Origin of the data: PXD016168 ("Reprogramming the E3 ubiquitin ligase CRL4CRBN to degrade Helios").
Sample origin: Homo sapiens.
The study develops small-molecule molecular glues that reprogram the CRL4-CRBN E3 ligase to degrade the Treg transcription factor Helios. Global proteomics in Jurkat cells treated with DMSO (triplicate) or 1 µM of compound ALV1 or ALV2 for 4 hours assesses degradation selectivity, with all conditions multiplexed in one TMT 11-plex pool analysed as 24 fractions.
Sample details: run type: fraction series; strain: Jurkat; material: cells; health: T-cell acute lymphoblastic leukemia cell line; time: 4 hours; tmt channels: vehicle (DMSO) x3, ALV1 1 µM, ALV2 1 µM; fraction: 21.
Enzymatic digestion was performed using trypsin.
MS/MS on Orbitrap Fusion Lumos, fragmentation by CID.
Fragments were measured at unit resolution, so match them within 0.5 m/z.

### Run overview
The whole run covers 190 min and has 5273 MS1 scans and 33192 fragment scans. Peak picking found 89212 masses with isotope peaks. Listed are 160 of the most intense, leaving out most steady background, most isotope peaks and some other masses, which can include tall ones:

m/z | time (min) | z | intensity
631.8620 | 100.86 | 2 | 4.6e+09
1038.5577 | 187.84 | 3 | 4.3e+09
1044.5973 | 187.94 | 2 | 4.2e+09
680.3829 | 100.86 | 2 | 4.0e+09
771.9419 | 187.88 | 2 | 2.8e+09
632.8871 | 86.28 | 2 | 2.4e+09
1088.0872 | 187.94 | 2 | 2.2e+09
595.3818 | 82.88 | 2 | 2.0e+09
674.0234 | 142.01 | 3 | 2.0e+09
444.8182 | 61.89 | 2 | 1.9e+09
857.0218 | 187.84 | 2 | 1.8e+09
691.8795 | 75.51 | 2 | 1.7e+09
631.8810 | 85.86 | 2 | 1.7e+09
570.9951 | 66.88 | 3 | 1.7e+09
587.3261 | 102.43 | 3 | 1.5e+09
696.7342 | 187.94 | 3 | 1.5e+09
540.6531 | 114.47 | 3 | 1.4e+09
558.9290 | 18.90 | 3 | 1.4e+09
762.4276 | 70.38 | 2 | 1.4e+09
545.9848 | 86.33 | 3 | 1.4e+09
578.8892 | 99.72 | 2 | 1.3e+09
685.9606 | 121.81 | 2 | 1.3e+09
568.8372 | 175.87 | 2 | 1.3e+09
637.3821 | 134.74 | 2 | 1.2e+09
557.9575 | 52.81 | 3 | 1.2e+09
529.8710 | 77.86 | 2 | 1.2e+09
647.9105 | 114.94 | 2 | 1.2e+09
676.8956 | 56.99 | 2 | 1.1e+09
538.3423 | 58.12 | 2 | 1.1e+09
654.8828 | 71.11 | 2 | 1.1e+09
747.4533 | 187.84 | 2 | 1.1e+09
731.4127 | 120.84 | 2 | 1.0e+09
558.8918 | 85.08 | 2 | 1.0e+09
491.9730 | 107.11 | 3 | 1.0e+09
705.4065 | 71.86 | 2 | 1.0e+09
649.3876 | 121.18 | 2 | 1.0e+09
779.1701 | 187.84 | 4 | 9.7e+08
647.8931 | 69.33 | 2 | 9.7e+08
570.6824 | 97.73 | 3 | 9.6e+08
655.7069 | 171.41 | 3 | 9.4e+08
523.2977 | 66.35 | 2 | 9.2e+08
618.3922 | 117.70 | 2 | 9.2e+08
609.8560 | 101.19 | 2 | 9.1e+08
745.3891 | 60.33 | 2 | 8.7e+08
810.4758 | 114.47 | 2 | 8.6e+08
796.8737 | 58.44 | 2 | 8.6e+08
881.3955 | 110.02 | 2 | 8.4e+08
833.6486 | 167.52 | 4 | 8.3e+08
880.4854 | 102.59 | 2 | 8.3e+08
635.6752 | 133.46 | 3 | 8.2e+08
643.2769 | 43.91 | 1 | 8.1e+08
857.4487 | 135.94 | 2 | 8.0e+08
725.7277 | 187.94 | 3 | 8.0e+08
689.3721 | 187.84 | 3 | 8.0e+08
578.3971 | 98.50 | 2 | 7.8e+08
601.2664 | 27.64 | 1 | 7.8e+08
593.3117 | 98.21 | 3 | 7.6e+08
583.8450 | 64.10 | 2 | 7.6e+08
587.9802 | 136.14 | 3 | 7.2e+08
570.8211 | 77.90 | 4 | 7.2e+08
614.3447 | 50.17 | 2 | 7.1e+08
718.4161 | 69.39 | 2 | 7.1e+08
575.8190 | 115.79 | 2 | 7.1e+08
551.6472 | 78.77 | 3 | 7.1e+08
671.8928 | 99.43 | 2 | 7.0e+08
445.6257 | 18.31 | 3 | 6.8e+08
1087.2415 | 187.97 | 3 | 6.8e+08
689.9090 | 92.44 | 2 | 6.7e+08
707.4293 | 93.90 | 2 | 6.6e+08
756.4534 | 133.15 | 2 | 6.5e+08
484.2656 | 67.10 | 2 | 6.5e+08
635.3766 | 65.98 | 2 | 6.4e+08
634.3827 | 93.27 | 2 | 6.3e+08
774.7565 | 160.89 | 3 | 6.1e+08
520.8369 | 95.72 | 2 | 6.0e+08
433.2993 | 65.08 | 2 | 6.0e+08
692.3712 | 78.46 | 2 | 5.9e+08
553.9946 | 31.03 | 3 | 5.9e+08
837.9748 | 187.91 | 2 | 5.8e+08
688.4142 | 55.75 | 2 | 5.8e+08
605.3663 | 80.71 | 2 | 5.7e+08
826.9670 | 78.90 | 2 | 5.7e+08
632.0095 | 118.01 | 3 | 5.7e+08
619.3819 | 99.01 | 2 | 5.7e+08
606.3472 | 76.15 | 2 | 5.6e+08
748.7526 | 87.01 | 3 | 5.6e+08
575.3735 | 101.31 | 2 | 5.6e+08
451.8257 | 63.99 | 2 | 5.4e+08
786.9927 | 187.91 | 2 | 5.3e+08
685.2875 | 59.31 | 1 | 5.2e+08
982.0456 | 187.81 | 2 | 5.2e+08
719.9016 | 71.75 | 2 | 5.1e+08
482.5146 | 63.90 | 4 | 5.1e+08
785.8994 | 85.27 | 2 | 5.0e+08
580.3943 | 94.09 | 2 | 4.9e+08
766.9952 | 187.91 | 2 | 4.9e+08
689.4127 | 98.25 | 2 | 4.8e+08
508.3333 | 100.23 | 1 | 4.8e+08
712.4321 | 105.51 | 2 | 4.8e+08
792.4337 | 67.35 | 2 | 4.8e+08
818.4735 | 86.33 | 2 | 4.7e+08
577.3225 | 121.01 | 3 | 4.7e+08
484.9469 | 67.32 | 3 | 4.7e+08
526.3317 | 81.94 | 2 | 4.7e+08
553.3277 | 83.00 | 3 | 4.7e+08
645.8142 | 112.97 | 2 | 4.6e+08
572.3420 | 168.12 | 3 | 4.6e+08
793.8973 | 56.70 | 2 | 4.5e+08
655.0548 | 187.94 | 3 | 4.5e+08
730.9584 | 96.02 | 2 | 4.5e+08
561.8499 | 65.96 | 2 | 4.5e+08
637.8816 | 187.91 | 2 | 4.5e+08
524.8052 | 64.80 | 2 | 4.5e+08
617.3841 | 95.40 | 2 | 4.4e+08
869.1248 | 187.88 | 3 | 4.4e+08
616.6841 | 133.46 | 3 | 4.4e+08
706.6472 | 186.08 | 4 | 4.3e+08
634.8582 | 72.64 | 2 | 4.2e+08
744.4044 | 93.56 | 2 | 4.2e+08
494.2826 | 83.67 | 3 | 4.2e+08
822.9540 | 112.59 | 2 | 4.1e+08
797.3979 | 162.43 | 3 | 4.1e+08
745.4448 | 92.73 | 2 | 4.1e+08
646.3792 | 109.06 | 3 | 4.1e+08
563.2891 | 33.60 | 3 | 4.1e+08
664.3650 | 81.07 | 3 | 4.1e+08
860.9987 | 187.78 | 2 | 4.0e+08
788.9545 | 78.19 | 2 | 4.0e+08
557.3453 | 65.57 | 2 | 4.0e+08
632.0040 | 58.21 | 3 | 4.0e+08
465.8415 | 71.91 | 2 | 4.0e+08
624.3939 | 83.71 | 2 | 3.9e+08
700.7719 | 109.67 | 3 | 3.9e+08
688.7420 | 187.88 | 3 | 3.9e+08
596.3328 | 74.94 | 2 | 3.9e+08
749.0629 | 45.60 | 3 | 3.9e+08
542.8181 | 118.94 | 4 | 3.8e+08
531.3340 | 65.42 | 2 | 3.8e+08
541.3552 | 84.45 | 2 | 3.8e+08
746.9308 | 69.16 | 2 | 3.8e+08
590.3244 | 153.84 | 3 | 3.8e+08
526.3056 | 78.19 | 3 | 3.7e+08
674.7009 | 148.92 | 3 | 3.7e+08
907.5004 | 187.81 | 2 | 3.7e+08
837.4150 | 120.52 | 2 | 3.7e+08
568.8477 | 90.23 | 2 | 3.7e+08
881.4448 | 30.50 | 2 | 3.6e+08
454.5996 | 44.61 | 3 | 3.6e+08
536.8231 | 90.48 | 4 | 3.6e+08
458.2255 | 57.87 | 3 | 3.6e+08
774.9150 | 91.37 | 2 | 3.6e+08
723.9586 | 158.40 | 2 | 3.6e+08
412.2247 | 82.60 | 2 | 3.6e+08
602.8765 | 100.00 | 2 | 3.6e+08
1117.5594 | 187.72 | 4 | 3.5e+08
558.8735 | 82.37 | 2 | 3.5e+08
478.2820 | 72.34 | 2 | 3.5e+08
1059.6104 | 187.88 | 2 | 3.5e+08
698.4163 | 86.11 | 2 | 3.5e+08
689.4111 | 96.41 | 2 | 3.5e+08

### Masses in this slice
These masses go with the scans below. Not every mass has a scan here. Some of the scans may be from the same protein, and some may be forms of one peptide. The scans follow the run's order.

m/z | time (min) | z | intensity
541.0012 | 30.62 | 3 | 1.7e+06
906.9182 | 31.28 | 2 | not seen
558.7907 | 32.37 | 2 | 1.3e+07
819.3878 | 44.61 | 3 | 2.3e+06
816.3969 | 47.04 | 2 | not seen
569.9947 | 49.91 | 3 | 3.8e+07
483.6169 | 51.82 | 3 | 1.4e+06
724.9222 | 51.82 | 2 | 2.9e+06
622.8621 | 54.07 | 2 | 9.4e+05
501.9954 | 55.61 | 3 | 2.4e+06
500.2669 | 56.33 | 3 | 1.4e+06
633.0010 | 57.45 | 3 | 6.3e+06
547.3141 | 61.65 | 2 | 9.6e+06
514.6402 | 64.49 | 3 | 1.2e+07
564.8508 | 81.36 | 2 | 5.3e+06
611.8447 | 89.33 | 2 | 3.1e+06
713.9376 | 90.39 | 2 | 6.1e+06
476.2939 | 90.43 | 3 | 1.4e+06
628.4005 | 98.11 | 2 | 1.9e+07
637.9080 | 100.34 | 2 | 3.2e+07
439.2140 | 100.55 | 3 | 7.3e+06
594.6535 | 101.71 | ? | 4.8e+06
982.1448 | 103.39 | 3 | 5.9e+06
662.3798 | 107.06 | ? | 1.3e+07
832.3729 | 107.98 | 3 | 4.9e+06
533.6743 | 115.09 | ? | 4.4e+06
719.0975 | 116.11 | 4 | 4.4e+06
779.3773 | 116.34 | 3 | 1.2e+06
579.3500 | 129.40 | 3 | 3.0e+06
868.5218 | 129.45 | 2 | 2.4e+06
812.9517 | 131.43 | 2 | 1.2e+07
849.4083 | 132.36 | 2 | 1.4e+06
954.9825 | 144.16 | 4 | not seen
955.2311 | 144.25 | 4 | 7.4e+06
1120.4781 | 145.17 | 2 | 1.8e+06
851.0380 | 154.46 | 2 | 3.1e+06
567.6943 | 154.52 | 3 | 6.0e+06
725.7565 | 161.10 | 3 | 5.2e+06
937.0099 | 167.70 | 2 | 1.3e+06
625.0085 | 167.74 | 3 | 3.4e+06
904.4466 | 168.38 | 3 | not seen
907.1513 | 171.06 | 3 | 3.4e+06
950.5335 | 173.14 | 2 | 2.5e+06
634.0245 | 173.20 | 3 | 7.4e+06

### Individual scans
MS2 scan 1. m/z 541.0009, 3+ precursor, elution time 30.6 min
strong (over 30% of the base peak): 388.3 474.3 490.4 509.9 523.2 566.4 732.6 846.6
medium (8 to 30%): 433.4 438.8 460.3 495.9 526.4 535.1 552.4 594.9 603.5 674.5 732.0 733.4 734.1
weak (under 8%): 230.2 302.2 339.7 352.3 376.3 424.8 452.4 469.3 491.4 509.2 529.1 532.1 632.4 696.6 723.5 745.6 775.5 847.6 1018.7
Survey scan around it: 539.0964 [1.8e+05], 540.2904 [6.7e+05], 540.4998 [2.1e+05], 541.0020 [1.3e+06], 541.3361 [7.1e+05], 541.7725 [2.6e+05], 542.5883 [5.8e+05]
Potential peptides:
* (+229.16)-TK(+229.16)SENINK(+229.16), probability 0.98
From: Dynein axonemal heavy chain 17 (DNAH17, Q9UFH2)
Fragment annotation:
302.2	y3 2+
376.3	y1
388.3	b3 2+
490.4	y2
491.4	y2 isotope
509.9	b5 2+
535.1	prec-H2O 3+
566.4	b6 2+
603.5	y3
775.5	b3
846.6	y5
847.6	y5 isotope
1018.7	b5

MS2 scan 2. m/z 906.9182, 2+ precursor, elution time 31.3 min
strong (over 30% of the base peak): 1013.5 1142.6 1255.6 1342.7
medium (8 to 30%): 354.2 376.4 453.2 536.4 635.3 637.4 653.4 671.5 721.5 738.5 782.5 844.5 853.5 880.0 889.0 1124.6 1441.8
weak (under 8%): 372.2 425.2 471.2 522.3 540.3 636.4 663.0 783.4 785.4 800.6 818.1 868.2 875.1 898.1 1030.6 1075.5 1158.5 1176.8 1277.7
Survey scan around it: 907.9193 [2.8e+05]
Potential peptides:
* ENQVSIEC(+57.02)DTTC(+57.02)K(+229.16), probability 0.99
From: NF-X1-type zinc finger protein NFXL1 (NFXL1, Q6ZNB6)
Fragment annotation:
354.2	b3-H2O
372.2	b3
376.4	y1
453.2	b4-H2O
471.2	b4
536.4	y2
540.3	b5-H2O
637.4	y3
653.4	b6-H2O
663.0	y9-H2O 2+
671.5	b6
721.5	y4-NH3 or y10 2+
738.5	y4
782.5	b7-H2O
785.4	y11 2+
800.6	b7
853.5	y5
898.1	prec-H2O 2+
1013.5	y6
1075.5	b9
1124.6	y7-H2O
1142.6	y7
1158.5	b10-H2O
1255.6	y8
1277.7	b11
1342.7	y9
1441.8	y10

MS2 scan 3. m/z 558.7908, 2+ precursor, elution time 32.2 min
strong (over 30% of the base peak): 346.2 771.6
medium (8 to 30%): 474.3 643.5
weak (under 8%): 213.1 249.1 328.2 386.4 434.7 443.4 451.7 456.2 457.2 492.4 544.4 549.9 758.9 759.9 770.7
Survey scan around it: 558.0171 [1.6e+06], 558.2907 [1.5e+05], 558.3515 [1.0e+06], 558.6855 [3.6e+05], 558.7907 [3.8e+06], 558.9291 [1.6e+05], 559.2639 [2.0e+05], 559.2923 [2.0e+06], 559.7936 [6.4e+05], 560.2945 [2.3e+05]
Potential peptides:
* (+229.16)-NVTVQPDD, probability 0.99
From: Coatomer subunit beta (COPB1, P53618)
Fragment annotation:
346.2	y3
474.3	y4
544.4	b3
643.5	b4
771.6	b5

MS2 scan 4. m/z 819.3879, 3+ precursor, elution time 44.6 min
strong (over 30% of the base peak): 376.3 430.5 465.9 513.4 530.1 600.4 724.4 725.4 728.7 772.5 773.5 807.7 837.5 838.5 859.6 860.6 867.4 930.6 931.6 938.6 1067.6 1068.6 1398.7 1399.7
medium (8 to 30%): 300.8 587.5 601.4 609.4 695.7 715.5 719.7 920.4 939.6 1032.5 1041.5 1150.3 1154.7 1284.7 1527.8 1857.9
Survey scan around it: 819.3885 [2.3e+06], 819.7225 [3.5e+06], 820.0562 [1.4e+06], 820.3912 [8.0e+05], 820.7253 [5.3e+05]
Potential peptides:
* (+229.16)-SYEDLTESEDGAASGDSHK(+229.16), probability 0.99
From: Vacuolar fusion protein MON1 homolog A (MON1A, Q86VX9)
Fragment annotation:
300.8	y3 2+
376.3	y1
430.5	y6 2+
465.9	y7 2+
513.4	y2
530.1	y9 2+
587.5	y10 2+
600.4	y3
601.4	y3 isotope
609.4	b3
695.7	y12 2+
715.5	y4
719.7	b11-H2O 2+
724.4	b4
725.4	b4 isotope
728.7	b11 2+
772.5	y5
773.5	y5 isotope
837.5	b5
838.5	b5 isotope
859.6	y6
860.6	y6 isotope
930.6	y7
931.6	y7 isotope
938.6	b6
939.6	b6 isotope
1067.6	b7
1068.6	b7 isotope
1154.7	b8
1284.7	y11-H2O
1398.7	b10

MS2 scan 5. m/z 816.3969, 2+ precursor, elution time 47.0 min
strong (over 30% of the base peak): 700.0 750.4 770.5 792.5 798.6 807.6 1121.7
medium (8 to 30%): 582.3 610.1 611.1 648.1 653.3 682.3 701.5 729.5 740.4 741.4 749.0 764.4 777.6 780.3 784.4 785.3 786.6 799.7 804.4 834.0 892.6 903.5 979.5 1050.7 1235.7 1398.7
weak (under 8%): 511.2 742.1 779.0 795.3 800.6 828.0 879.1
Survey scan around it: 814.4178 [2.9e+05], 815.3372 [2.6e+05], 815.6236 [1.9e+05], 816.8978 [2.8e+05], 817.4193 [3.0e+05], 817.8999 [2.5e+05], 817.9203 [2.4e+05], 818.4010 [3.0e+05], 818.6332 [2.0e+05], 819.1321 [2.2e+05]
Potential peptides:
* (+229.16)-TQNGVYSAANYTN, probability 0.99
From: Probable ATP-dependent RNA helicase DDX5 (DDX5, P17844)
Fragment annotation:
511.2	y4
582.3	y5
653.3	y6
701.5	a5
729.5	b5
740.4	y7
807.6	prec-H2O 2+
892.6	b6
903.5	y8
979.5	b7
1050.7	b8
1121.7	b9
1235.7	b10
1398.7	b11

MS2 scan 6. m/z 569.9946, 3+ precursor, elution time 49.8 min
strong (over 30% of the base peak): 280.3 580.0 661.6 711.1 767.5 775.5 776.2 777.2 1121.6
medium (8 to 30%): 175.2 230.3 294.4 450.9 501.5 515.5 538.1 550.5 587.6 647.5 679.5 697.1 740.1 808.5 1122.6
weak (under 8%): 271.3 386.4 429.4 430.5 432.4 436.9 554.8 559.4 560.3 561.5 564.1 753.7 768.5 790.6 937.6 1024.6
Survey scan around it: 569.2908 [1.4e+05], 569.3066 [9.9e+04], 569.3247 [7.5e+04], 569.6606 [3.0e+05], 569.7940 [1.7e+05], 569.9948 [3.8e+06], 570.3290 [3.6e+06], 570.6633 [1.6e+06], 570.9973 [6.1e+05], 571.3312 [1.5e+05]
Potential peptides:
* (+229.16)-K(+229.16)PSEEEYVIR, probability 0.99
From: Rho guanine nucleotide exchange factor 6 (ARHGEF6, Q15052)
Fragment annotation:
175.2	y1
271.3	y2-NH3
294.4	b1 2+
386.4	b3 2+
450.9	b4 2+
515.5	b5 2+
550.5	y4
559.4	a1
561.5	y9 2+
564.1	prec-H2O 3+
580.0	b6 2+
587.6	b1
661.6	b7 2+
679.5	y5
711.1	b8 2+
753.7	b3-H2O
767.5	b9 2+
790.6	y6-H2O
808.5	y6
937.6	y7
1024.6	y8
1121.6	y9
1122.6	y9 isotope

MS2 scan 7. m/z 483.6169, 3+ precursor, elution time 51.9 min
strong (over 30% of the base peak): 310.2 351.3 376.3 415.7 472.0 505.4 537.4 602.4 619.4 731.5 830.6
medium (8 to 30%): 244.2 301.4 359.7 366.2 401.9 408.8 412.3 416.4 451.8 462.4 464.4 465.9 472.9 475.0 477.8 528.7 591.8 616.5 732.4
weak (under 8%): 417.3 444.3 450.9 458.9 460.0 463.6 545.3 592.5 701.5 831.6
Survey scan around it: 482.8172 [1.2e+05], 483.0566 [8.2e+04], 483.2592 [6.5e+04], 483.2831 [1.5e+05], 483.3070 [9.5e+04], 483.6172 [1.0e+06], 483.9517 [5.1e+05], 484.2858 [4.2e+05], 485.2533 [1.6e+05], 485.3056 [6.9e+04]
Potential peptides:
* (+229.16)-ITTADVNEK(+229.16), probability 0.99
From: NF-X1-type zinc finger protein NFXL1 (NFXL1, Q6ZNB6)
Fragment annotation:
310.2	y3 2+
359.7	y4 2+
366.2	b5 2+
376.3	y1
415.7	b6 2+
416.4	a2
477.8	prec-H2O 3+
505.4	y2
537.4	b8 2+
602.4	y3-NH3
616.5	b4
619.4	y3
701.5	y4-NH3
731.5	b5
732.4	b5 isotope
830.6	b6
831.6	b6 isotope

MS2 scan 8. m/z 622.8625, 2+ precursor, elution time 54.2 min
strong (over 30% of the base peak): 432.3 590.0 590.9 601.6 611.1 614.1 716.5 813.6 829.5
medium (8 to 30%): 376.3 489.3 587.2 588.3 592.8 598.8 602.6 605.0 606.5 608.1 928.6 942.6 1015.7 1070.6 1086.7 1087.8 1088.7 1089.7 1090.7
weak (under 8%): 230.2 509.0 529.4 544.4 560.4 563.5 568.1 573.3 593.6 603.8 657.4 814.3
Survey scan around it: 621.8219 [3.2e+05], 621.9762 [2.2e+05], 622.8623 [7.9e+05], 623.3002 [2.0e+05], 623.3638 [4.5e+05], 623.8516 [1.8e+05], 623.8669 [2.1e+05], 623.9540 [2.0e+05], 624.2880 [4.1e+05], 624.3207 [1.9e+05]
Potential peptides:
* (+229.16)-SN(+0.98)GVQLLQR, probability 0.99
From: Protein unc-45 homolog A (UNC45A, Q9H3U1)
Fragment annotation:
432.3	b2
489.3	b3
529.4	y4
560.4	a4
588.3	b4
614.1	prec-H2O 2+
657.4	y5
716.5	b5
813.6	y7
829.5	b6
928.6	y8
942.6	b7
1070.6	b8

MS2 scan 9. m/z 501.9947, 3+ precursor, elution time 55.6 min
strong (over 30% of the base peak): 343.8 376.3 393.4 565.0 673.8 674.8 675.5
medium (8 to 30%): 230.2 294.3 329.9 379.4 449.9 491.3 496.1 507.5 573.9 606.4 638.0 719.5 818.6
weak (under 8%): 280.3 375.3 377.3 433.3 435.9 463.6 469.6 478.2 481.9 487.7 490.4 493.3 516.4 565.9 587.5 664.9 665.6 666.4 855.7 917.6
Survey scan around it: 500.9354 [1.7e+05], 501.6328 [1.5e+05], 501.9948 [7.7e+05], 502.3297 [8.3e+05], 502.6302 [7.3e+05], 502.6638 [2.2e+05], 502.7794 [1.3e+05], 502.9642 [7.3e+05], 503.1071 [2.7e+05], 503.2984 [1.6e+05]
Potential peptides:
* (+229.16)-K(+229.16)VVLDDK(+229.16), probability 0.99
From: 10 kDa heat shock protein, mitochondrial (HSPE1, P61604)
Fragment annotation:
294.3	b1 2+
343.8	b2 2+
376.3	y1
377.3	y1 isotope
393.4	b3 2+
449.9	b4 2+
491.3	y2
496.1	prec-H2O 3+
507.5	b5 2+
565.0	b6 2+
587.5	b1
606.4	y3
719.5	y4
818.6	y5
917.6	y6

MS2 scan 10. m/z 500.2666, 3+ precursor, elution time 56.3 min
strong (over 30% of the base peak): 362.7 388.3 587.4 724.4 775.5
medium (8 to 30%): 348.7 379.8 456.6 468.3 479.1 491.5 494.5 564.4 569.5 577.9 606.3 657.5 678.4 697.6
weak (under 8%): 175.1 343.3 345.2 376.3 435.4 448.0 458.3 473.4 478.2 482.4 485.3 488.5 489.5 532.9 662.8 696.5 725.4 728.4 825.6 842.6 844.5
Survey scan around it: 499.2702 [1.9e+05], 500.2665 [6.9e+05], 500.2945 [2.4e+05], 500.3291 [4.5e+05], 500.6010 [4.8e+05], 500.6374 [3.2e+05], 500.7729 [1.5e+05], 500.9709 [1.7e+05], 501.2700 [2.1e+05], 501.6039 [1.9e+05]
Potential peptides:
* (+229.16)-DLQ(+0.98)HPNEFIR, probability 0.99
From: Coatomer subunit beta (COPB1, P53618)
Fragment annotation:
175.1	y1
345.2	b1
362.7	b4 2+
388.3	y6 2+
435.4	y3
456.6	y7 2+
458.3	b2
468.3	b6 2+
494.5	prec-H2O 3+
532.9	b7 2+
564.4	y4
577.9	y9 2+
587.4	b3
606.3	b8 2+
662.8	b9 2+
678.4	y5
696.5	a4
724.4	b4
725.4	b4 isotope
775.5	y6

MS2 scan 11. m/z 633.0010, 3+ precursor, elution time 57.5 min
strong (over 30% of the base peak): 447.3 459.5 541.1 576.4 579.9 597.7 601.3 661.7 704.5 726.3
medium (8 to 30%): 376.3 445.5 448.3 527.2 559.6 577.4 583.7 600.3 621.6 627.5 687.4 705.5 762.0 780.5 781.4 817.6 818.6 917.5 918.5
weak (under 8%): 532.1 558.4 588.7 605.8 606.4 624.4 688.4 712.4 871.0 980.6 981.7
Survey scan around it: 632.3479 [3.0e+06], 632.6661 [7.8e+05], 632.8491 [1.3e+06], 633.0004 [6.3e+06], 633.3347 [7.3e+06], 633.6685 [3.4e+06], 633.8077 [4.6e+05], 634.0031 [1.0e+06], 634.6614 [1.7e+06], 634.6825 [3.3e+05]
Potential peptides:
* (+229.16)-NYSADHYLQEAK(+229.16), probability 0.99
From: AF4/FMR2 family member 4 (AFF4, Q9UHB7)
Fragment annotation:
376.3	y1
447.3	y2
448.3	y2 isotope
459.5	b6 2+
541.1	b7 2+
558.4	y3-H2O
559.6	y7 2+
576.4	y3
577.4	y3 isotope
597.7	b8 2+
661.7	b9 2+
704.5	y4
705.5	y4 isotope
726.3	b10 2+
780.5	b5
817.6	y5
917.5	b6
980.6	y6

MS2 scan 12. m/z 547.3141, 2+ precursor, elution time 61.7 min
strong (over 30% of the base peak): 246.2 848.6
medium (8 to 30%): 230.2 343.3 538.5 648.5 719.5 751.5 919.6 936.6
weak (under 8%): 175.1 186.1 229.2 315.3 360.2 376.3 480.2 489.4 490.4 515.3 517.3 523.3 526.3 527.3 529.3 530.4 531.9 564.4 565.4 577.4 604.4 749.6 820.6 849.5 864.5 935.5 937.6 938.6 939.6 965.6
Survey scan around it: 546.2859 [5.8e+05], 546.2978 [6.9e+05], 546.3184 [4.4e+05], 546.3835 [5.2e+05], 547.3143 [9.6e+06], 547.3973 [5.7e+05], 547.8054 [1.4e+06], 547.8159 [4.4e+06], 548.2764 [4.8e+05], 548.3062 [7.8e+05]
Potential peptides:
* (+229.16)-LFSAAEAR, probability 0.99
From: Leucine-rich repeat-containing protein 42 (LRRC42, Q9Y546)
Fragment annotation:
175.1	y1
229.2	y2-NH3
246.2	y2
315.3	a1
343.3	b1
490.4	b2
517.3	y5
538.5	prec-H2O 2+
577.4	b3
604.4	y6
648.5	b4
719.5	b5
751.5	y7
820.6	a6
848.6	b6
849.5	b6 isotope
919.6	b7

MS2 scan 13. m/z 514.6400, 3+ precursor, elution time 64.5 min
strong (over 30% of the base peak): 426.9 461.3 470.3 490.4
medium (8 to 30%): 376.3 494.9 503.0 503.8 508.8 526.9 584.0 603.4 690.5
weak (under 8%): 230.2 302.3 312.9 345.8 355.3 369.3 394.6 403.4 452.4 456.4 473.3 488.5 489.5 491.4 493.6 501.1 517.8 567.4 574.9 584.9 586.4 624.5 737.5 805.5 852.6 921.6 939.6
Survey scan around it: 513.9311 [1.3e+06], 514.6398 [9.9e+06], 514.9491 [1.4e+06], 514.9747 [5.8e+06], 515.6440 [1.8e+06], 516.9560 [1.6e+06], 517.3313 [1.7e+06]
Potential peptides:
* (+229.16)-HSLGLDSLNK(+229.16), probability 0.99
From: Mastermind-like protein 1 (MAML1, Q92585)
Fragment annotation:
302.3	y3 2+
312.9	b4 2+
345.8	y4 2+
369.3	b5 2+
376.3	y1
403.4	y5 2+
426.9	b6 2+
461.3	b7-H2O 2+
470.3	b7 2+
473.3	y2-NH3
488.5	y7 2+
490.4	y2
491.4	y2 isotope
508.8	prec-H2O 3+
517.8	b8-H2O 2+
526.9	b8 2+
567.4	b3
574.9	b9-H2O 2+
584.0	b9 2+
586.4	y3-NH3
603.4	y3
624.5	b4
690.5	y4
737.5	b5
805.5	y5
852.6	b6
921.6	b7-H2O
939.6	b7

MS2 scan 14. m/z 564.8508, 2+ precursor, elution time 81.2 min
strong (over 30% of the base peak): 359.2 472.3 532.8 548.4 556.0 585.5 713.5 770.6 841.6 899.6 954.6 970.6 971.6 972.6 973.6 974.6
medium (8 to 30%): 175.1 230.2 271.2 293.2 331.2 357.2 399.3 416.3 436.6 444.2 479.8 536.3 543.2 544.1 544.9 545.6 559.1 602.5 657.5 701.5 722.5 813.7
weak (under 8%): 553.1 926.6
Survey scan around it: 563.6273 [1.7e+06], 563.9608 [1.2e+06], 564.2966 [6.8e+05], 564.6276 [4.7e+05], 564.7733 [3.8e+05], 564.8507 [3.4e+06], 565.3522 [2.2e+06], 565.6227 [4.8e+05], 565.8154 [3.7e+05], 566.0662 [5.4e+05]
Potential peptides:
* (+229.16)-ELLQQLR, probability 0.99
From: 2-oxoglutarate and iron-dependent oxygenase JMJD4 (JMJD4, Q9H9V9)
Fragment annotation:
175.1	y1
271.2	y2-NH3
331.2	a1
359.2	b1
399.3	y3-NH3
416.3	y3
444.2	a2
472.3	b2
556.0	prec-H2O 2+
585.5	b3
657.5	y5
713.5	b4
770.6	y6
841.6	b5
926.6	a6
954.6	b6

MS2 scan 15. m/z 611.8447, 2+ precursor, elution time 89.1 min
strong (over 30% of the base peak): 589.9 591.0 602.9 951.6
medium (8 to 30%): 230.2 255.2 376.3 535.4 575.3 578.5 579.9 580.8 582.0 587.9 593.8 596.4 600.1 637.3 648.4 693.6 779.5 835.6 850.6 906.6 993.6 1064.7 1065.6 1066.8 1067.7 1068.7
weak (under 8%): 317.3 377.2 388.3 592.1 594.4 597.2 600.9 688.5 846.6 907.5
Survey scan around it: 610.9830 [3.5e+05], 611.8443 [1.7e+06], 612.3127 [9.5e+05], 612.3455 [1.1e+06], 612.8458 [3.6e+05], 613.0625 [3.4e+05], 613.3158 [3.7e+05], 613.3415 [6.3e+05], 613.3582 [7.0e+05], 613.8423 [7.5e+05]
Potential peptides:
* (+229.16)-SAFLMATPR, probability 0.99
From: 116 kDa U5 small nuclear ribonucleoprotein component (EFTUD2, Q15029)
Fragment annotation:
255.2	y2-NH3
317.3	b1
388.3	b2
535.4	b3
575.3	y5
602.9	prec-H2O 2+
648.4	b4
688.5	y6
779.5	b5
835.6	y7
850.6	b6
906.6	y8
907.5	y8 isotope
951.6	b7

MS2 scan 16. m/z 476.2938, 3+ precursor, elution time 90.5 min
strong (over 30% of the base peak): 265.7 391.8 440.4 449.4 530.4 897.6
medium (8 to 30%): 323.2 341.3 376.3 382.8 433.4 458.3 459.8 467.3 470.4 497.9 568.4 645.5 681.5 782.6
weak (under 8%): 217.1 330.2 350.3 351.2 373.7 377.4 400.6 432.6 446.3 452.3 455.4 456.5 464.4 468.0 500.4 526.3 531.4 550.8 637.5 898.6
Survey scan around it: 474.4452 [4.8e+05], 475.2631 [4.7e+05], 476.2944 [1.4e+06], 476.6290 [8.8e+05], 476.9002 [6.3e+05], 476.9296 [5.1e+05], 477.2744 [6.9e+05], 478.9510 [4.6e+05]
Potential peptides:
* (+229.16)-PIQLTDPGK(+229.16), probability 0.99
From: RNA 3'-terminal phosphate cyclase-like protein (RCL1, Q9Y2P8)
Fragment annotation:
265.7	y3 2+
323.2	y4 2+
341.3	b4 2+
376.3	y1
382.8	b5-H2O 2+
391.8	b5 2+
433.4	y2
440.4	b2
449.4	b6 2+
470.4	prec-H2O 3+
497.9	b7 2+
530.4	y3
531.4	y3 isotope
568.4	b3
645.5	y4
681.5	b4
782.6	b5
897.6	b6
898.6	b6 isotope

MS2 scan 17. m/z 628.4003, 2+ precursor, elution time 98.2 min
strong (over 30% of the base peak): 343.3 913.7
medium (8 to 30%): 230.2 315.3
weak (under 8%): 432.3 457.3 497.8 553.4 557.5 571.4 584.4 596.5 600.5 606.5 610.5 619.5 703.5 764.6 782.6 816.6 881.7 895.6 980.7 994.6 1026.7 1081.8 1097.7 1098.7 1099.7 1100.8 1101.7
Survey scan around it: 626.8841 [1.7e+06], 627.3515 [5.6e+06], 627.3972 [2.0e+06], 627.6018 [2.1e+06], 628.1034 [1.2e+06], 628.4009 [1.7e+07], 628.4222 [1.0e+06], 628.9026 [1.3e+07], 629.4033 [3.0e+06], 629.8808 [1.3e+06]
Potential peptides:
* (+229.16)-IPIAGTVVTR, probability 0.99
From: Rho guanine nucleotide exchange factor 6 (ARHGEF6, Q15052)
Fragment annotation:
315.3	a1
343.3	b1
557.5	y5-H2O
606.5	b4-H2O
619.5	prec-H2O 2+
703.5	y7
782.6	b6
881.7	b7
913.7	y9
980.7	b8
1081.8	b9

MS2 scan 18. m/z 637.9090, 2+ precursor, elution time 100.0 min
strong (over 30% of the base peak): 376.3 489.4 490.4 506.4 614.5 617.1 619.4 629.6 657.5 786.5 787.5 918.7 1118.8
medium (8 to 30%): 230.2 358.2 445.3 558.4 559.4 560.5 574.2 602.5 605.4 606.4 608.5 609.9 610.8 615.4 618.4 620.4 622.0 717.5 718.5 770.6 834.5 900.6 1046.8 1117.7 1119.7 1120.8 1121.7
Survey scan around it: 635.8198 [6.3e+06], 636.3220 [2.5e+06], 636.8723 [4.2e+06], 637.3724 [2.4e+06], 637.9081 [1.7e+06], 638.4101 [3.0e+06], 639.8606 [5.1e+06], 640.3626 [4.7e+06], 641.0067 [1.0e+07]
Potential peptides:
* (+229.16)-QSIVELK(+229.16), probability 0.98
From: Dynein axonemal heavy chain 17 (DNAH17, Q9UFH2)
Fragment annotation:
358.2	b1
376.3	y1
445.3	b2
489.4	y2
558.4	b3
618.4	y3
657.5	b4
717.5	y4
786.5	b5
900.6	y6-NH3

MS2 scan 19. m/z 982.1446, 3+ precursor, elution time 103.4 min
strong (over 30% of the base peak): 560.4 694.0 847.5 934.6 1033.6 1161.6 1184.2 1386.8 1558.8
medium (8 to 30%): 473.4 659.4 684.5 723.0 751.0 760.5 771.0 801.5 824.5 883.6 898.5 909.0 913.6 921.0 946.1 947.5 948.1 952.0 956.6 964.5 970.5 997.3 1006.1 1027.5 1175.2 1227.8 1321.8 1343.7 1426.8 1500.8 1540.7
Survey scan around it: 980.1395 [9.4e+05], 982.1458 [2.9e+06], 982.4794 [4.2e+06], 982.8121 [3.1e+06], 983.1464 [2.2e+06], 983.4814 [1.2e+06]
Potential peptides:
* (+229.16)-SS(+79.97)SLSAANTSQTNPQGAVSSTVSGLQR, probability 0.30
* (+229.16)-SSS(+79.97)LSAANTSQTNPQGAVSSTVSGLQR, probability 0.30
* (+229.16)-S(+79.97)SSLSAANTSQTNPQGAVSSTVSGLQR, probability 0.25
* (+229.16)-SSSLS(+79.97)AANTSQTNPQGAVSSTVSGLQR, probability 0.10
Positional isomers that this scan does not fully resolve.
From: Rho guanine nucleotide exchange factor 6 (ARHGEF6, Q15052)
Fragment annotation for the first candidate:
473.4	y4 or b3-H3PO4
560.4	y5
659.4	y6
684.5	b4
694.0	y14 2+
723.0	b12 2+
751.0	y15 2+
760.5	y7
771.0	b13-H2O 2+
801.5	y16 2+
824.5	b6-H2O
847.5	y8
883.6	b15-H2O 2+
909.0	y18 2+
913.6	b7
921.0	b16 2+
934.6	y9
947.5	b17-H2O 2+
956.6	b17 2+
997.3	b18-H2O 2+
1006.1	b18 2+
1027.5	b8
1033.6	y10
1161.6	y12
1184.2	b22-H2O 2+
1227.8	b23-H2O 2+
1321.8	b25 2+
1343.7	b11
1386.8	y14
1426.8	b12-H2O
1500.8	y15
1540.7	b13-H2O
1558.8	b13

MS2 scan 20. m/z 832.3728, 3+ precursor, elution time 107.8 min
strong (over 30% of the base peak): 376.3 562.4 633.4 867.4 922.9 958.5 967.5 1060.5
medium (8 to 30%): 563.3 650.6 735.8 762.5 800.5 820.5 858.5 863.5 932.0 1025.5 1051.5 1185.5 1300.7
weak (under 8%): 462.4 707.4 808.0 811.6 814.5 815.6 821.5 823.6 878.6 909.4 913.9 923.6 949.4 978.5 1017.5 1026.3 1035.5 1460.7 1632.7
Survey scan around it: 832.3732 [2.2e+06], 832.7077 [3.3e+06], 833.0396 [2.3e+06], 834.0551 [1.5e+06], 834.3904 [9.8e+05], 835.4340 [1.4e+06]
Potential peptides:
* (+229.16)-MTTSGGGGFC(+57.02)DC(+57.02)GDTEAWK(+229.16), probability 0.99
From: E3 ubiquitin-protein ligase UBR2 (UBR2, Q8IWV8)
Fragment annotation:
376.3	y1
462.4	b2
562.4	y2
633.4	y3
650.6	b11 2+ or b4
707.4	b5
735.8	y10 2+
762.5	y4
800.5	y11-H2O 2+
808.0	b14-H2O 2+
821.5	b7
858.5	b15-H2O 2+
863.5	y5
867.4	b15 2+
878.6	b8
922.9	b16-H2O 2+
923.6	y15 2+
932.0	b16 2+
978.5	y6
1025.5	b9
1035.5	y7
1051.5	b18-H2O 2+
1060.5	b18 2+
1185.5	b10
1300.7	b11
1460.7	b12
1632.7	b14

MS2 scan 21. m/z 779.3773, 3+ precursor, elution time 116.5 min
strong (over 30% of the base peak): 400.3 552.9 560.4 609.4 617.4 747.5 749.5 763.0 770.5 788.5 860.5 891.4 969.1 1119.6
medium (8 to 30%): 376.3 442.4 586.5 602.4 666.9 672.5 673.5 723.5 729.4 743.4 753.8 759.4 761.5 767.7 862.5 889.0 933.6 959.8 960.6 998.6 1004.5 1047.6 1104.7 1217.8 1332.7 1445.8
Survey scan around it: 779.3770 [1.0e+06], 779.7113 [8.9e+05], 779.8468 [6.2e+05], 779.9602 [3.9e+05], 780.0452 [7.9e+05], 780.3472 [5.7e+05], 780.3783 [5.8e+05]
Potential peptides:
* (+229.16)-IVC(+57.02)PYANGIDINC(+57.02)GC(+57.02)PQR, probability 0.99
From: tRNA-dihydrouridine(20a/20b) synthase [NAD(P)+]-like (DUS4L, O95620)
Fragment annotation:
400.3	y3
442.4	b2
552.9	b8 2+
560.4	y4 or y9 2+
602.4	b3
609.4	b9 2+
617.4	y5
666.9	b10 2+
723.5	b11 2+
759.4	y6-H2O
860.5	b13 2+
862.5	b5
889.0	b14 2+
891.4	y7
933.6	b6
969.1	b15 2+
1004.5	y8
1047.6	b7
1104.7	b8
1119.6	y9
1217.8	b9
1332.7	b10
1445.8	b11

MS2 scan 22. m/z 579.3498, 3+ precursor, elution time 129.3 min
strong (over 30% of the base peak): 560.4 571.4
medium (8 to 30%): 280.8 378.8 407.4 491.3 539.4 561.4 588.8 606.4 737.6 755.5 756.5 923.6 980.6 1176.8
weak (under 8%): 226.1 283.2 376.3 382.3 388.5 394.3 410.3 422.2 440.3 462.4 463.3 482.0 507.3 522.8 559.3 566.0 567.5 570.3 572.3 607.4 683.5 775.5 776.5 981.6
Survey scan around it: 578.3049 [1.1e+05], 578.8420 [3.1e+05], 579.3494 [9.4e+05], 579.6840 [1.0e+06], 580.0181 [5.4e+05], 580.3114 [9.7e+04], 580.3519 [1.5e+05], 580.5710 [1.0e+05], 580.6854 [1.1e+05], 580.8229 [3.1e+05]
Potential peptides:
* (+229.16)-DLLPSPAGPVPSK(+229.16), probability 0.99
From: AF4/FMR2 family member 4 (AFF4, Q9UHB7)
Fragment annotation:
280.8	y3 2+
376.3	y1
378.8	y5 2+
407.4	y6 2+
440.3	b2-H2O
462.4	b7 2+
463.3	y2
482.0	b8-H2O 2+
491.3	y8 2+ or b8 2+
539.4	b9 2+
560.4	y3
561.4	y3 isotope
571.4	b3
572.3	b3 isotope
588.8	b10 2+
737.6	b5-H2O
755.5	b5
756.5	y5
923.6	b7
980.6	b8
1176.8	b10

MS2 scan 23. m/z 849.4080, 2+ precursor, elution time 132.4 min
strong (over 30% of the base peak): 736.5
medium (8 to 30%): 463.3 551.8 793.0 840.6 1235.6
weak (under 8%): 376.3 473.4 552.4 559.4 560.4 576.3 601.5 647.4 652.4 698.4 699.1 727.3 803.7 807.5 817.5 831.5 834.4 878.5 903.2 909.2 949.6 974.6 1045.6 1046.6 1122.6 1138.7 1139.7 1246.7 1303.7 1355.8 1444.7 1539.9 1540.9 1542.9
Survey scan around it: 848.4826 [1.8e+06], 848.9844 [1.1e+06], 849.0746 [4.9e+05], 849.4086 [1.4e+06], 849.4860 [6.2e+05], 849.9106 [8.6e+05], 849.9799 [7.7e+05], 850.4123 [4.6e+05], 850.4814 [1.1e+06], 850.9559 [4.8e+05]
Potential peptides:
* (+42.01)-ALPAGPAEAAC(+57.02)ALC(+57.02)QR, probability 0.99
From: E3 ubiquitin-protein ligase RNF187 (RNF187, Q5TA31)
Fragment annotation:
463.3	y3
559.4	y4-NH3
576.3	y4
647.4	y5
652.4	y12 2+
736.5	y14 2+
793.0	y15 2+
807.5	y6
840.6	prec-H2O 2+
878.5	y7
949.6	y8
1122.6	b12
1235.6	b13
1246.7	y11
1303.7	y12

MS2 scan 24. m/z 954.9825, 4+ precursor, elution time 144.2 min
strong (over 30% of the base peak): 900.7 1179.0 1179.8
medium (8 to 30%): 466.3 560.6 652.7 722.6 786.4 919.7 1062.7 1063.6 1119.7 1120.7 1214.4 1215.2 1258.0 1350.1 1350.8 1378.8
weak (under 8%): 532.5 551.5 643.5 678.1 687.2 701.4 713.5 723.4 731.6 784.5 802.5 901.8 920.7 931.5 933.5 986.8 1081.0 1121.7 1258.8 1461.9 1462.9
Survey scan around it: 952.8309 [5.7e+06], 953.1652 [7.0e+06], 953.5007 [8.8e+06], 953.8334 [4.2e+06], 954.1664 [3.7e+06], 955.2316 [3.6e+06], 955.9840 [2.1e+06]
Potential peptides:
* (+229.16)-AGSAGQTFLGPSSAPVSTDSPSLGGSQTLFHTSGQPR, probability 0.90
From: Mastermind-like protein 1 (MAML1, Q92585)
Fragment annotation:
560.6	b10 2+
701.4	b6
784.5	b7-H2O
786.4	y23 3+
802.5	b7
931.5	b8-H2O
986.8	y19 2+
1062.7	b9
1063.6	b9 isotope
1081.0	y21 2+
1119.7	b10
1120.7	b10 isotope
1179.0	y23 2+
1214.4	y24 2+
1258.0	y25 2+
1350.1	y27 2+
1461.9	b14

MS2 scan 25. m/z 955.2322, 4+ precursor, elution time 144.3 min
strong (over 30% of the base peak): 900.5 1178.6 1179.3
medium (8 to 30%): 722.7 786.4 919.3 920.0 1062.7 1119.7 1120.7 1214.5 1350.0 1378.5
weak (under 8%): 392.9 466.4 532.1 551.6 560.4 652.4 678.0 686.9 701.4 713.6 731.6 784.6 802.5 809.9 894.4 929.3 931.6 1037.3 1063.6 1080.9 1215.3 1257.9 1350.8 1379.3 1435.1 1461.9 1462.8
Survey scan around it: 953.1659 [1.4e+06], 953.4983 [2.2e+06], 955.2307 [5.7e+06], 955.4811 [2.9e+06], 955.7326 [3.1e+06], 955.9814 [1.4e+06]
Potential peptides:
* (+229.16)-AGSAGQTFLGPSSAPVSTDSPSLGGSQTLFHTSGQPR picked at isotope +1, probability 0.90
From: Mastermind-like protein 1 (MAML1, Q92585)
Fragment annotation:
701.4	b6
786.4	y23 3+
802.5	b7
809.9	y24 3+
900.5	y27 3+
919.3	y28 3+
920.0	y18-H2O 2+
931.6	b8-H2O
1037.3	y20 2+
1062.7	b9
1063.6	b9 isotope
1080.9	y21 2+
1119.7	b10
1120.7	b10 isotope
1178.6	y23 2+
1214.5	y24 2+
1257.9	y25 2+
1350.0	y27 2+
1378.5	y28 2+
1435.1	y29 2+
1461.9	b14
1462.8	b14 isotope

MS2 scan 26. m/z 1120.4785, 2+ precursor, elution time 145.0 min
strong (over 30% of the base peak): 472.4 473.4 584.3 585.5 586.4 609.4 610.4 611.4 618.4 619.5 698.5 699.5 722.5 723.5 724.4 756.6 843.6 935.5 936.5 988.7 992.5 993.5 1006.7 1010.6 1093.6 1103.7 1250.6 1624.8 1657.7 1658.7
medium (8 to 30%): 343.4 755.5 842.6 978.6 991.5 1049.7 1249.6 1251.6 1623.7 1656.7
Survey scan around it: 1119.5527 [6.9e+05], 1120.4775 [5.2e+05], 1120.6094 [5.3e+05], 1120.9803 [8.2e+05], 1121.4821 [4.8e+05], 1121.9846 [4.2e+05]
Potential peptides:
* (+229.16)-SWDEEEEDEYDYFVR, probability 0.90
From: SHC SH2 domain-binding protein 1 (SHCBP1, Q8NEM2)
Fragment annotation:
584.3	y4
618.4	b3 or y9 2+
699.5	y5
991.5	y7
1249.6	b8
1656.7	b11

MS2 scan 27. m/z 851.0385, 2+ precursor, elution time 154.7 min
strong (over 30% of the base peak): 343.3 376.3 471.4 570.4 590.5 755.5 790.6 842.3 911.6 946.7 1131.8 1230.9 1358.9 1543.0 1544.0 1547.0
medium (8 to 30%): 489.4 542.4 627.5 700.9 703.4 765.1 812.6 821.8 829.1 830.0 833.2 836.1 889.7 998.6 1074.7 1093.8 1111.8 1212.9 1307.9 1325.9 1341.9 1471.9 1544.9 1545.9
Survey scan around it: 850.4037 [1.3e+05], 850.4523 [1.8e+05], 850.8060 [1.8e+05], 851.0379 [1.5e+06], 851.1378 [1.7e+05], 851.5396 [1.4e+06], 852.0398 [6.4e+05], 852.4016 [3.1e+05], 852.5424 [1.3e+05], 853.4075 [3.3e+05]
Potential peptides:
* (+229.16)-LQVGQGVSLTLK(+229.16), probability 0.99
From: Protein RRP5 homolog (PDCD11, Q14690)
Fragment annotation:
343.3	b1
376.3	y1
471.4	b2
489.4	y2
542.4	a3
570.4	b3
590.5	y3
627.5	b4
703.4	y4
755.5	b5
790.6	y5
812.6	b6
842.3	prec-H2O 2+
889.7	y6
911.6	b7
946.7	y7
998.6	b8
1074.7	y8
1093.8	b9-H2O
1111.8	b9
1131.8	y9
1212.9	b10 or y10-H2O
1230.9	y10
1307.9	b11-H2O
1325.9	b11
1341.9	y11-NH3
1358.9	y11

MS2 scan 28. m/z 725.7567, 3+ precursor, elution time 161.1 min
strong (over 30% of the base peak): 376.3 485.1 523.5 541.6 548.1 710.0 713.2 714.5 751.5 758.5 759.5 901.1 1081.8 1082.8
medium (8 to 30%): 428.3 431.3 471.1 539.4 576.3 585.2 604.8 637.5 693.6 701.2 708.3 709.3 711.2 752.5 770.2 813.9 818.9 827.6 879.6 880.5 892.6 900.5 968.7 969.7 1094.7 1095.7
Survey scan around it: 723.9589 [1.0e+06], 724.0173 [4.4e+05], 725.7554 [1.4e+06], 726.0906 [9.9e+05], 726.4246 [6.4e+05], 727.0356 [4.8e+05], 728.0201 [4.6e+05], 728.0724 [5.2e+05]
Potential peptides:
* (+229.16)-LSLSQPILSQQNNFK(+229.16), probability 0.99
From: Centrosomal protein of 295 kDa (CEP295, Q9C0D2)
Fragment annotation:
376.3	y1
428.3	b6 2+
485.1	b7 2+
523.5	y2
541.6	b8 2+
548.1	y7 2+
585.2	b9 2+
604.8	y8 2+
637.5	y3
713.2	b11 2+
751.5	y4
752.5	y4 isotope
758.5	b5
759.5	b5 isotope
770.2	b12 2+
879.6	y5
900.5	b14 2+
968.7	b7
1081.8	b8
1094.7	y7
1095.7	y7 isotope

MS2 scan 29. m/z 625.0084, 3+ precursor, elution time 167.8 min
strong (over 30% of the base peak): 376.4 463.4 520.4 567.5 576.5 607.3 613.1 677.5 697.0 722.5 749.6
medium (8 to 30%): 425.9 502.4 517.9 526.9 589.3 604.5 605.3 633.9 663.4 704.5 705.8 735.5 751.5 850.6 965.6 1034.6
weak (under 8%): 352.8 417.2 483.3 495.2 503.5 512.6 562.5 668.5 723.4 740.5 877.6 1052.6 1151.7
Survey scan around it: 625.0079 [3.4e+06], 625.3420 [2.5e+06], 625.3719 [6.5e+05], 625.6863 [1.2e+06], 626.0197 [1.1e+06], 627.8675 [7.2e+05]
Potential peptides:
* (+229.16)-GFGIFVDSVDSGSK(+229.16), probability 0.99
From: Rap guanine nucleotide exchange factor 2 (RAPGEF2, Q9Y4G8)
Fragment annotation:
376.4	y1
425.9	b6 2+
463.4	y2
483.3	b7 2+
502.4	y3-H2O
512.6	y8 2+
517.9	b8-H2O 2+
520.4	y3
526.9	b8 2+
567.5	b9-H2O 2+
576.5	b9 2+
589.3	y4-H2O
604.5	b4
605.3	b4 isotope
607.3	y4
633.9	b10 2+
668.5	b11-H2O 2+
677.5	b11 2+
697.0	b12-H2O 2+
704.5	y5-H2O
705.8	b12 2+
722.5	y5
723.4	y5 isotope
740.5	b13-H2O 2+
749.6	b13 2+
751.5	b5
850.6	b6
965.6	b7
1034.6	b8-H2O
1052.6	b8
1151.7	b9

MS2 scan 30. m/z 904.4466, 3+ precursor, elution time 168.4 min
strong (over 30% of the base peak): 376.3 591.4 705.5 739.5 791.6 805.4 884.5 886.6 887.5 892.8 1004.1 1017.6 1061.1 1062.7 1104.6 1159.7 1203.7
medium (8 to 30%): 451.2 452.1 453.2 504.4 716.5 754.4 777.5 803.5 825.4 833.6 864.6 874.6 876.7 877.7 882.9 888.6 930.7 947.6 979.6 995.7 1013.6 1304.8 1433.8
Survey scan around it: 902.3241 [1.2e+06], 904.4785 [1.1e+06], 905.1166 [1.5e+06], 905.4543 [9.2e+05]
Potential peptides:
* (+229.16)-MLLESVDWTEDTDNQNSQK(+229.16), probability 0.99
From: tRNA (carboxymethyluridine(34)-5-O)-methyltransferase ALKBH8 (ALKBH8, Q96BT7)
Fragment annotation:
376.3	y1
504.4	y2
591.4	y3
705.5	y4
716.5	b4
803.5	b5
825.4	b12 2+
833.6	y5
882.9	b13 2+
884.5	b6-H2O
947.6	y6
1004.1	b15 2+
1017.6	b7
1061.1	b16 2+
1062.7	y7
1104.6	b17 2+
1159.7	b18-H2O 2+
1203.7	b8
1304.8	b9
1433.8	b10

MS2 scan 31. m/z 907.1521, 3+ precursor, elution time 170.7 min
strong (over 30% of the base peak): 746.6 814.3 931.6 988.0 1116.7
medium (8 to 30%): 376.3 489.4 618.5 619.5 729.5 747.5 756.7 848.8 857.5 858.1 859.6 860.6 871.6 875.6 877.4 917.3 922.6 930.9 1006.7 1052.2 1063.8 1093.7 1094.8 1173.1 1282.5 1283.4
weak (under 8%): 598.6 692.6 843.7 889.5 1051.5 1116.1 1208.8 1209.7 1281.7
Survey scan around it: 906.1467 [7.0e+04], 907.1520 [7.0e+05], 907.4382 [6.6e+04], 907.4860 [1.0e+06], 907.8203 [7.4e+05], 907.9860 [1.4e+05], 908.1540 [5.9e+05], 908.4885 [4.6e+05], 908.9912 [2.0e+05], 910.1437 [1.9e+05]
Potential peptides:
* (+229.16)-K(+229.16)SEFLC(+57.02)C(+57.02)QDSFLQEIK(+229.16), probability 0.99
From: DNA-directed RNA polymerase III subunit RPC1 (POLR3A, O14802)
Fragment annotation:
376.3	y1
489.4	y2
618.5	y3
619.5	y3 isotope
692.6	b7 2+
729.5	y4-NH3
746.6	y4
747.5	y4 isotope
756.7	b8 2+
814.3	b9 2+
857.5	b10 2+
859.6	y5
860.6	y5 isotope
930.9	b11 2+
988.0	b12 2+
1006.7	y6
1051.5	b13 2+
1063.8	b5
1093.7	y7
1116.1	b14 2+
1208.8	y8
1209.7	y8 isotope

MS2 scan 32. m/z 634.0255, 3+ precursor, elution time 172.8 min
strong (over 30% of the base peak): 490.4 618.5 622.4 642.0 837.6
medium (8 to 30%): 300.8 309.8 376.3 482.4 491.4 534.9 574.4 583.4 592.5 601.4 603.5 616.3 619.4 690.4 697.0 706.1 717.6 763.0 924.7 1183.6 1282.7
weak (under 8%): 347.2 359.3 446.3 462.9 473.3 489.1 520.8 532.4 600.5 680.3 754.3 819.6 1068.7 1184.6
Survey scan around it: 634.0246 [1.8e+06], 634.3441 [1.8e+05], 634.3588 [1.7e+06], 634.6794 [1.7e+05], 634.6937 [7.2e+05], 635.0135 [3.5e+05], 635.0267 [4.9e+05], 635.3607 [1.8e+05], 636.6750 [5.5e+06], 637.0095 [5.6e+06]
Potential peptides:
* (+229.16)-LFLSFSGSDVQNK(+229.16), probability 0.99
From: Sorting nexin-8 (SNX8, Q9Y5X2)
Fragment annotation:
309.8	y3 2+
376.3	y1
462.9	b6 2+
482.4	b7-H2O 2+
489.1	y7 2+
490.4	y2 or b2
532.4	y8 2+
534.9	b8 2+
583.4	b9-H2O 2+
592.5	b9 2+
600.5	y3-H2O
601.4	y3-NH3
603.5	b3
618.5	y3
619.4	y3 isotope
642.0	b10 2+
690.4	b4
697.0	b11-H2O 2+ or y11-H2O 2+
706.1	y11 2+ or b11 2+
717.6	y4
763.0	b12 2+
819.6	b5-H2O
837.6	b5
924.7	b6
1068.7	b8
1183.6	b9
1184.6	b9 isotope
1282.7	b10

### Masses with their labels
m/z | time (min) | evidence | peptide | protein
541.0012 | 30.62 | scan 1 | (+229.16)-TK(+229.16)SENINK(+229.16) | DNAH17
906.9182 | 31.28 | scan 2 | ENQVSIEC(+57.02)DTTC(+57.02)K(+229.16) | NFXL1
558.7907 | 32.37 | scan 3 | (+229.16)-NVTVQPDD | COPB1
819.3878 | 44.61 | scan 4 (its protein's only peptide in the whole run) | (+229.16)-SYEDLTESEDGAASGDSHK(+229.16) | MON1A (rests on one peptide)
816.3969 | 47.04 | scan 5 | (+229.16)-TQNGVYSAANYTN | DDX5
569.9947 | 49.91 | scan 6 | (+229.16)-K(+229.16)PSEEEYVIR | ARHGEF6
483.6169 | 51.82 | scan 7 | (+229.16)-ITTADVNEK(+229.16) | NFXL1
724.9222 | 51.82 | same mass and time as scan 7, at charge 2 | (+229.16)-ITTADVNEK(+229.16) | NFXL1
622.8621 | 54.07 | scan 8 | (+229.16)-SN(+0.98)GVQLLQR | UNC45A
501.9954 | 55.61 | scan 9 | (+229.16)-K(+229.16)VVLDDK(+229.16) | HSPE1
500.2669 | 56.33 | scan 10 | (+229.16)-DLQ(+0.98)HPNEFIR | COPB1
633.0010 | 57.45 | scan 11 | (+229.16)-NYSADHYLQEAK(+229.16) | AFF4
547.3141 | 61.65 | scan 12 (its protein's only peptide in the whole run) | (+229.16)-LFSAAEAR | LRRC42 (rests on one peptide)
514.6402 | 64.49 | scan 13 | (+229.16)-HSLGLDSLNK(+229.16) | MAML1
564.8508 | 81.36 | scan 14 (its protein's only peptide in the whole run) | (+229.16)-ELLQQLR | JMJD4 (rests on one peptide)
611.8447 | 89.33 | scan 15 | (+229.16)-SAFLMATPR | EFTUD2
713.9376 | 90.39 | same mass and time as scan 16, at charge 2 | (+229.16)-PIQLTDPGK(+229.16) | RCL1
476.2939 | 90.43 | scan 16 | (+229.16)-PIQLTDPGK(+229.16) | RCL1
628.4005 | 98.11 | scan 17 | (+229.16)-IPIAGTVVTR | ARHGEF6
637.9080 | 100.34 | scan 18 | (+229.16)-QSIVELK(+229.16) | DNAH17
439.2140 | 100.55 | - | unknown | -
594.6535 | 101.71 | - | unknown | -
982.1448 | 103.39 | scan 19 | (+229.16)-SS(+79.97)SLSAANTSQTNPQGAVSSTVSGLQR (site uncertain) | ARHGEF6
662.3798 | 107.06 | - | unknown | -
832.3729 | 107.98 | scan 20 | (+229.16)-MTTSGGGGFC(+57.02)DC(+57.02)GDTEAWK(+229.16) | UBR2
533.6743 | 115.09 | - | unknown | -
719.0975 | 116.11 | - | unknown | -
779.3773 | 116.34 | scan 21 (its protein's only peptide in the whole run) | (+229.16)-IVC(+57.02)PYANGIDINC(+57.02)GC(+57.02)PQR | DUS4L (rests on one peptide)
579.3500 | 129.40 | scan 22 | (+229.16)-DLLPSPAGPVPSK(+229.16) | AFF4
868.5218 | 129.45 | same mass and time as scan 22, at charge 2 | (+229.16)-DLLPSPAGPVPSK(+229.16) | AFF4
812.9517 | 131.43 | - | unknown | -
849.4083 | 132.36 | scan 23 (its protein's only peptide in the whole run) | (+42.01)-ALPAGPAEAAC(+57.02)ALC(+57.02)QR | RNF187 (rests on one peptide)
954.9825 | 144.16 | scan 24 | (+229.16)-AGSAGQTFLGPSSAPVSTDSPSLGGSQTLFHTSGQPR | MAML1
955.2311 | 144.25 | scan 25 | (+229.16)-AGSAGQTFLGPSSAPVSTDSPSLGGSQTLFHTSGQPR picked at isotope +1 | MAML1
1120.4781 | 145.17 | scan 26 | (+229.16)-SWDEEEEDEYDYFVR | SHCBP1
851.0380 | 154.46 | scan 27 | (+229.16)-LQVGQGVSLTLK(+229.16) | PDCD11
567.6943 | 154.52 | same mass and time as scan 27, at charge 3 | (+229.16)-LQVGQGVSLTLK(+229.16) | PDCD11
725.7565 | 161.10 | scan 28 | (+229.16)-LSLSQPILSQQNNFK(+229.16) | CEP295
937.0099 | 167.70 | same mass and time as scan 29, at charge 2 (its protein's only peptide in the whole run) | (+229.16)-GFGIFVDSVDSGSK(+229.16) | RAPGEF2 (rests on one peptide)
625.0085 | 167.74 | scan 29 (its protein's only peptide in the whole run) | (+229.16)-GFGIFVDSVDSGSK(+229.16) | RAPGEF2 (rests on one peptide)
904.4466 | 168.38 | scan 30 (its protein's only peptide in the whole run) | (+229.16)-MLLESVDWTEDTDNQNSQK(+229.16) | ALKBH8 (rests on one peptide)
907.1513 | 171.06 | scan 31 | (+229.16)-K(+229.16)SEFLC(+57.02)C(+57.02)QDSFLQEIK(+229.16) | POLR3A
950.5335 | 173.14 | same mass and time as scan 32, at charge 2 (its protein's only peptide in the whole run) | (+229.16)-LFLSFSGSDVQNK(+229.16) | SNX8 (rests on one peptide)
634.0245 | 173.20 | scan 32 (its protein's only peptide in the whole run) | (+229.16)-LFLSFSGSDVQNK(+229.16) | SNX8 (rests on one peptide)

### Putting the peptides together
- Scans 1 and 18: 2 peptides of Dynein axonemal heavy chain 17 (DNAH17, Q9UFH2). These scans cover residues 82-89 and 2094-2100 of its 4462 residues.
- Scans 2 and 7: 2 peptides of NF-X1-type zinc finger protein NFXL1 (NFXL1, Q6ZNB6). These scans cover residues 751-759 and 816-828 of its 911 residues.
- Scans 3 and 10: 2 peptides of Coatomer subunit beta (COPB1, P53618). These scans cover residues 108-117 and 662-669 of its 953 residues.
- Scans 6, 17 and 19: 3 peptides of Rho guanine nucleotide exchange factor 6 (ARHGEF6, Q15052). These scans cover residues 122-148, 496-505 and 638-647 of its 776 residues.
- Scans 11 and 22: 2 peptides of AF4/FMR2 family member 4 (AFF4, Q9UHB7). These scans cover residues 810-822 and 912-923 of its 1163 residues.
- Scans 13, 24 and 25: 2 peptides of Mastermind-like protein 1 (MAML1, Q92585). These scans cover residues 179-188 and 319-355 of its 1016 residues.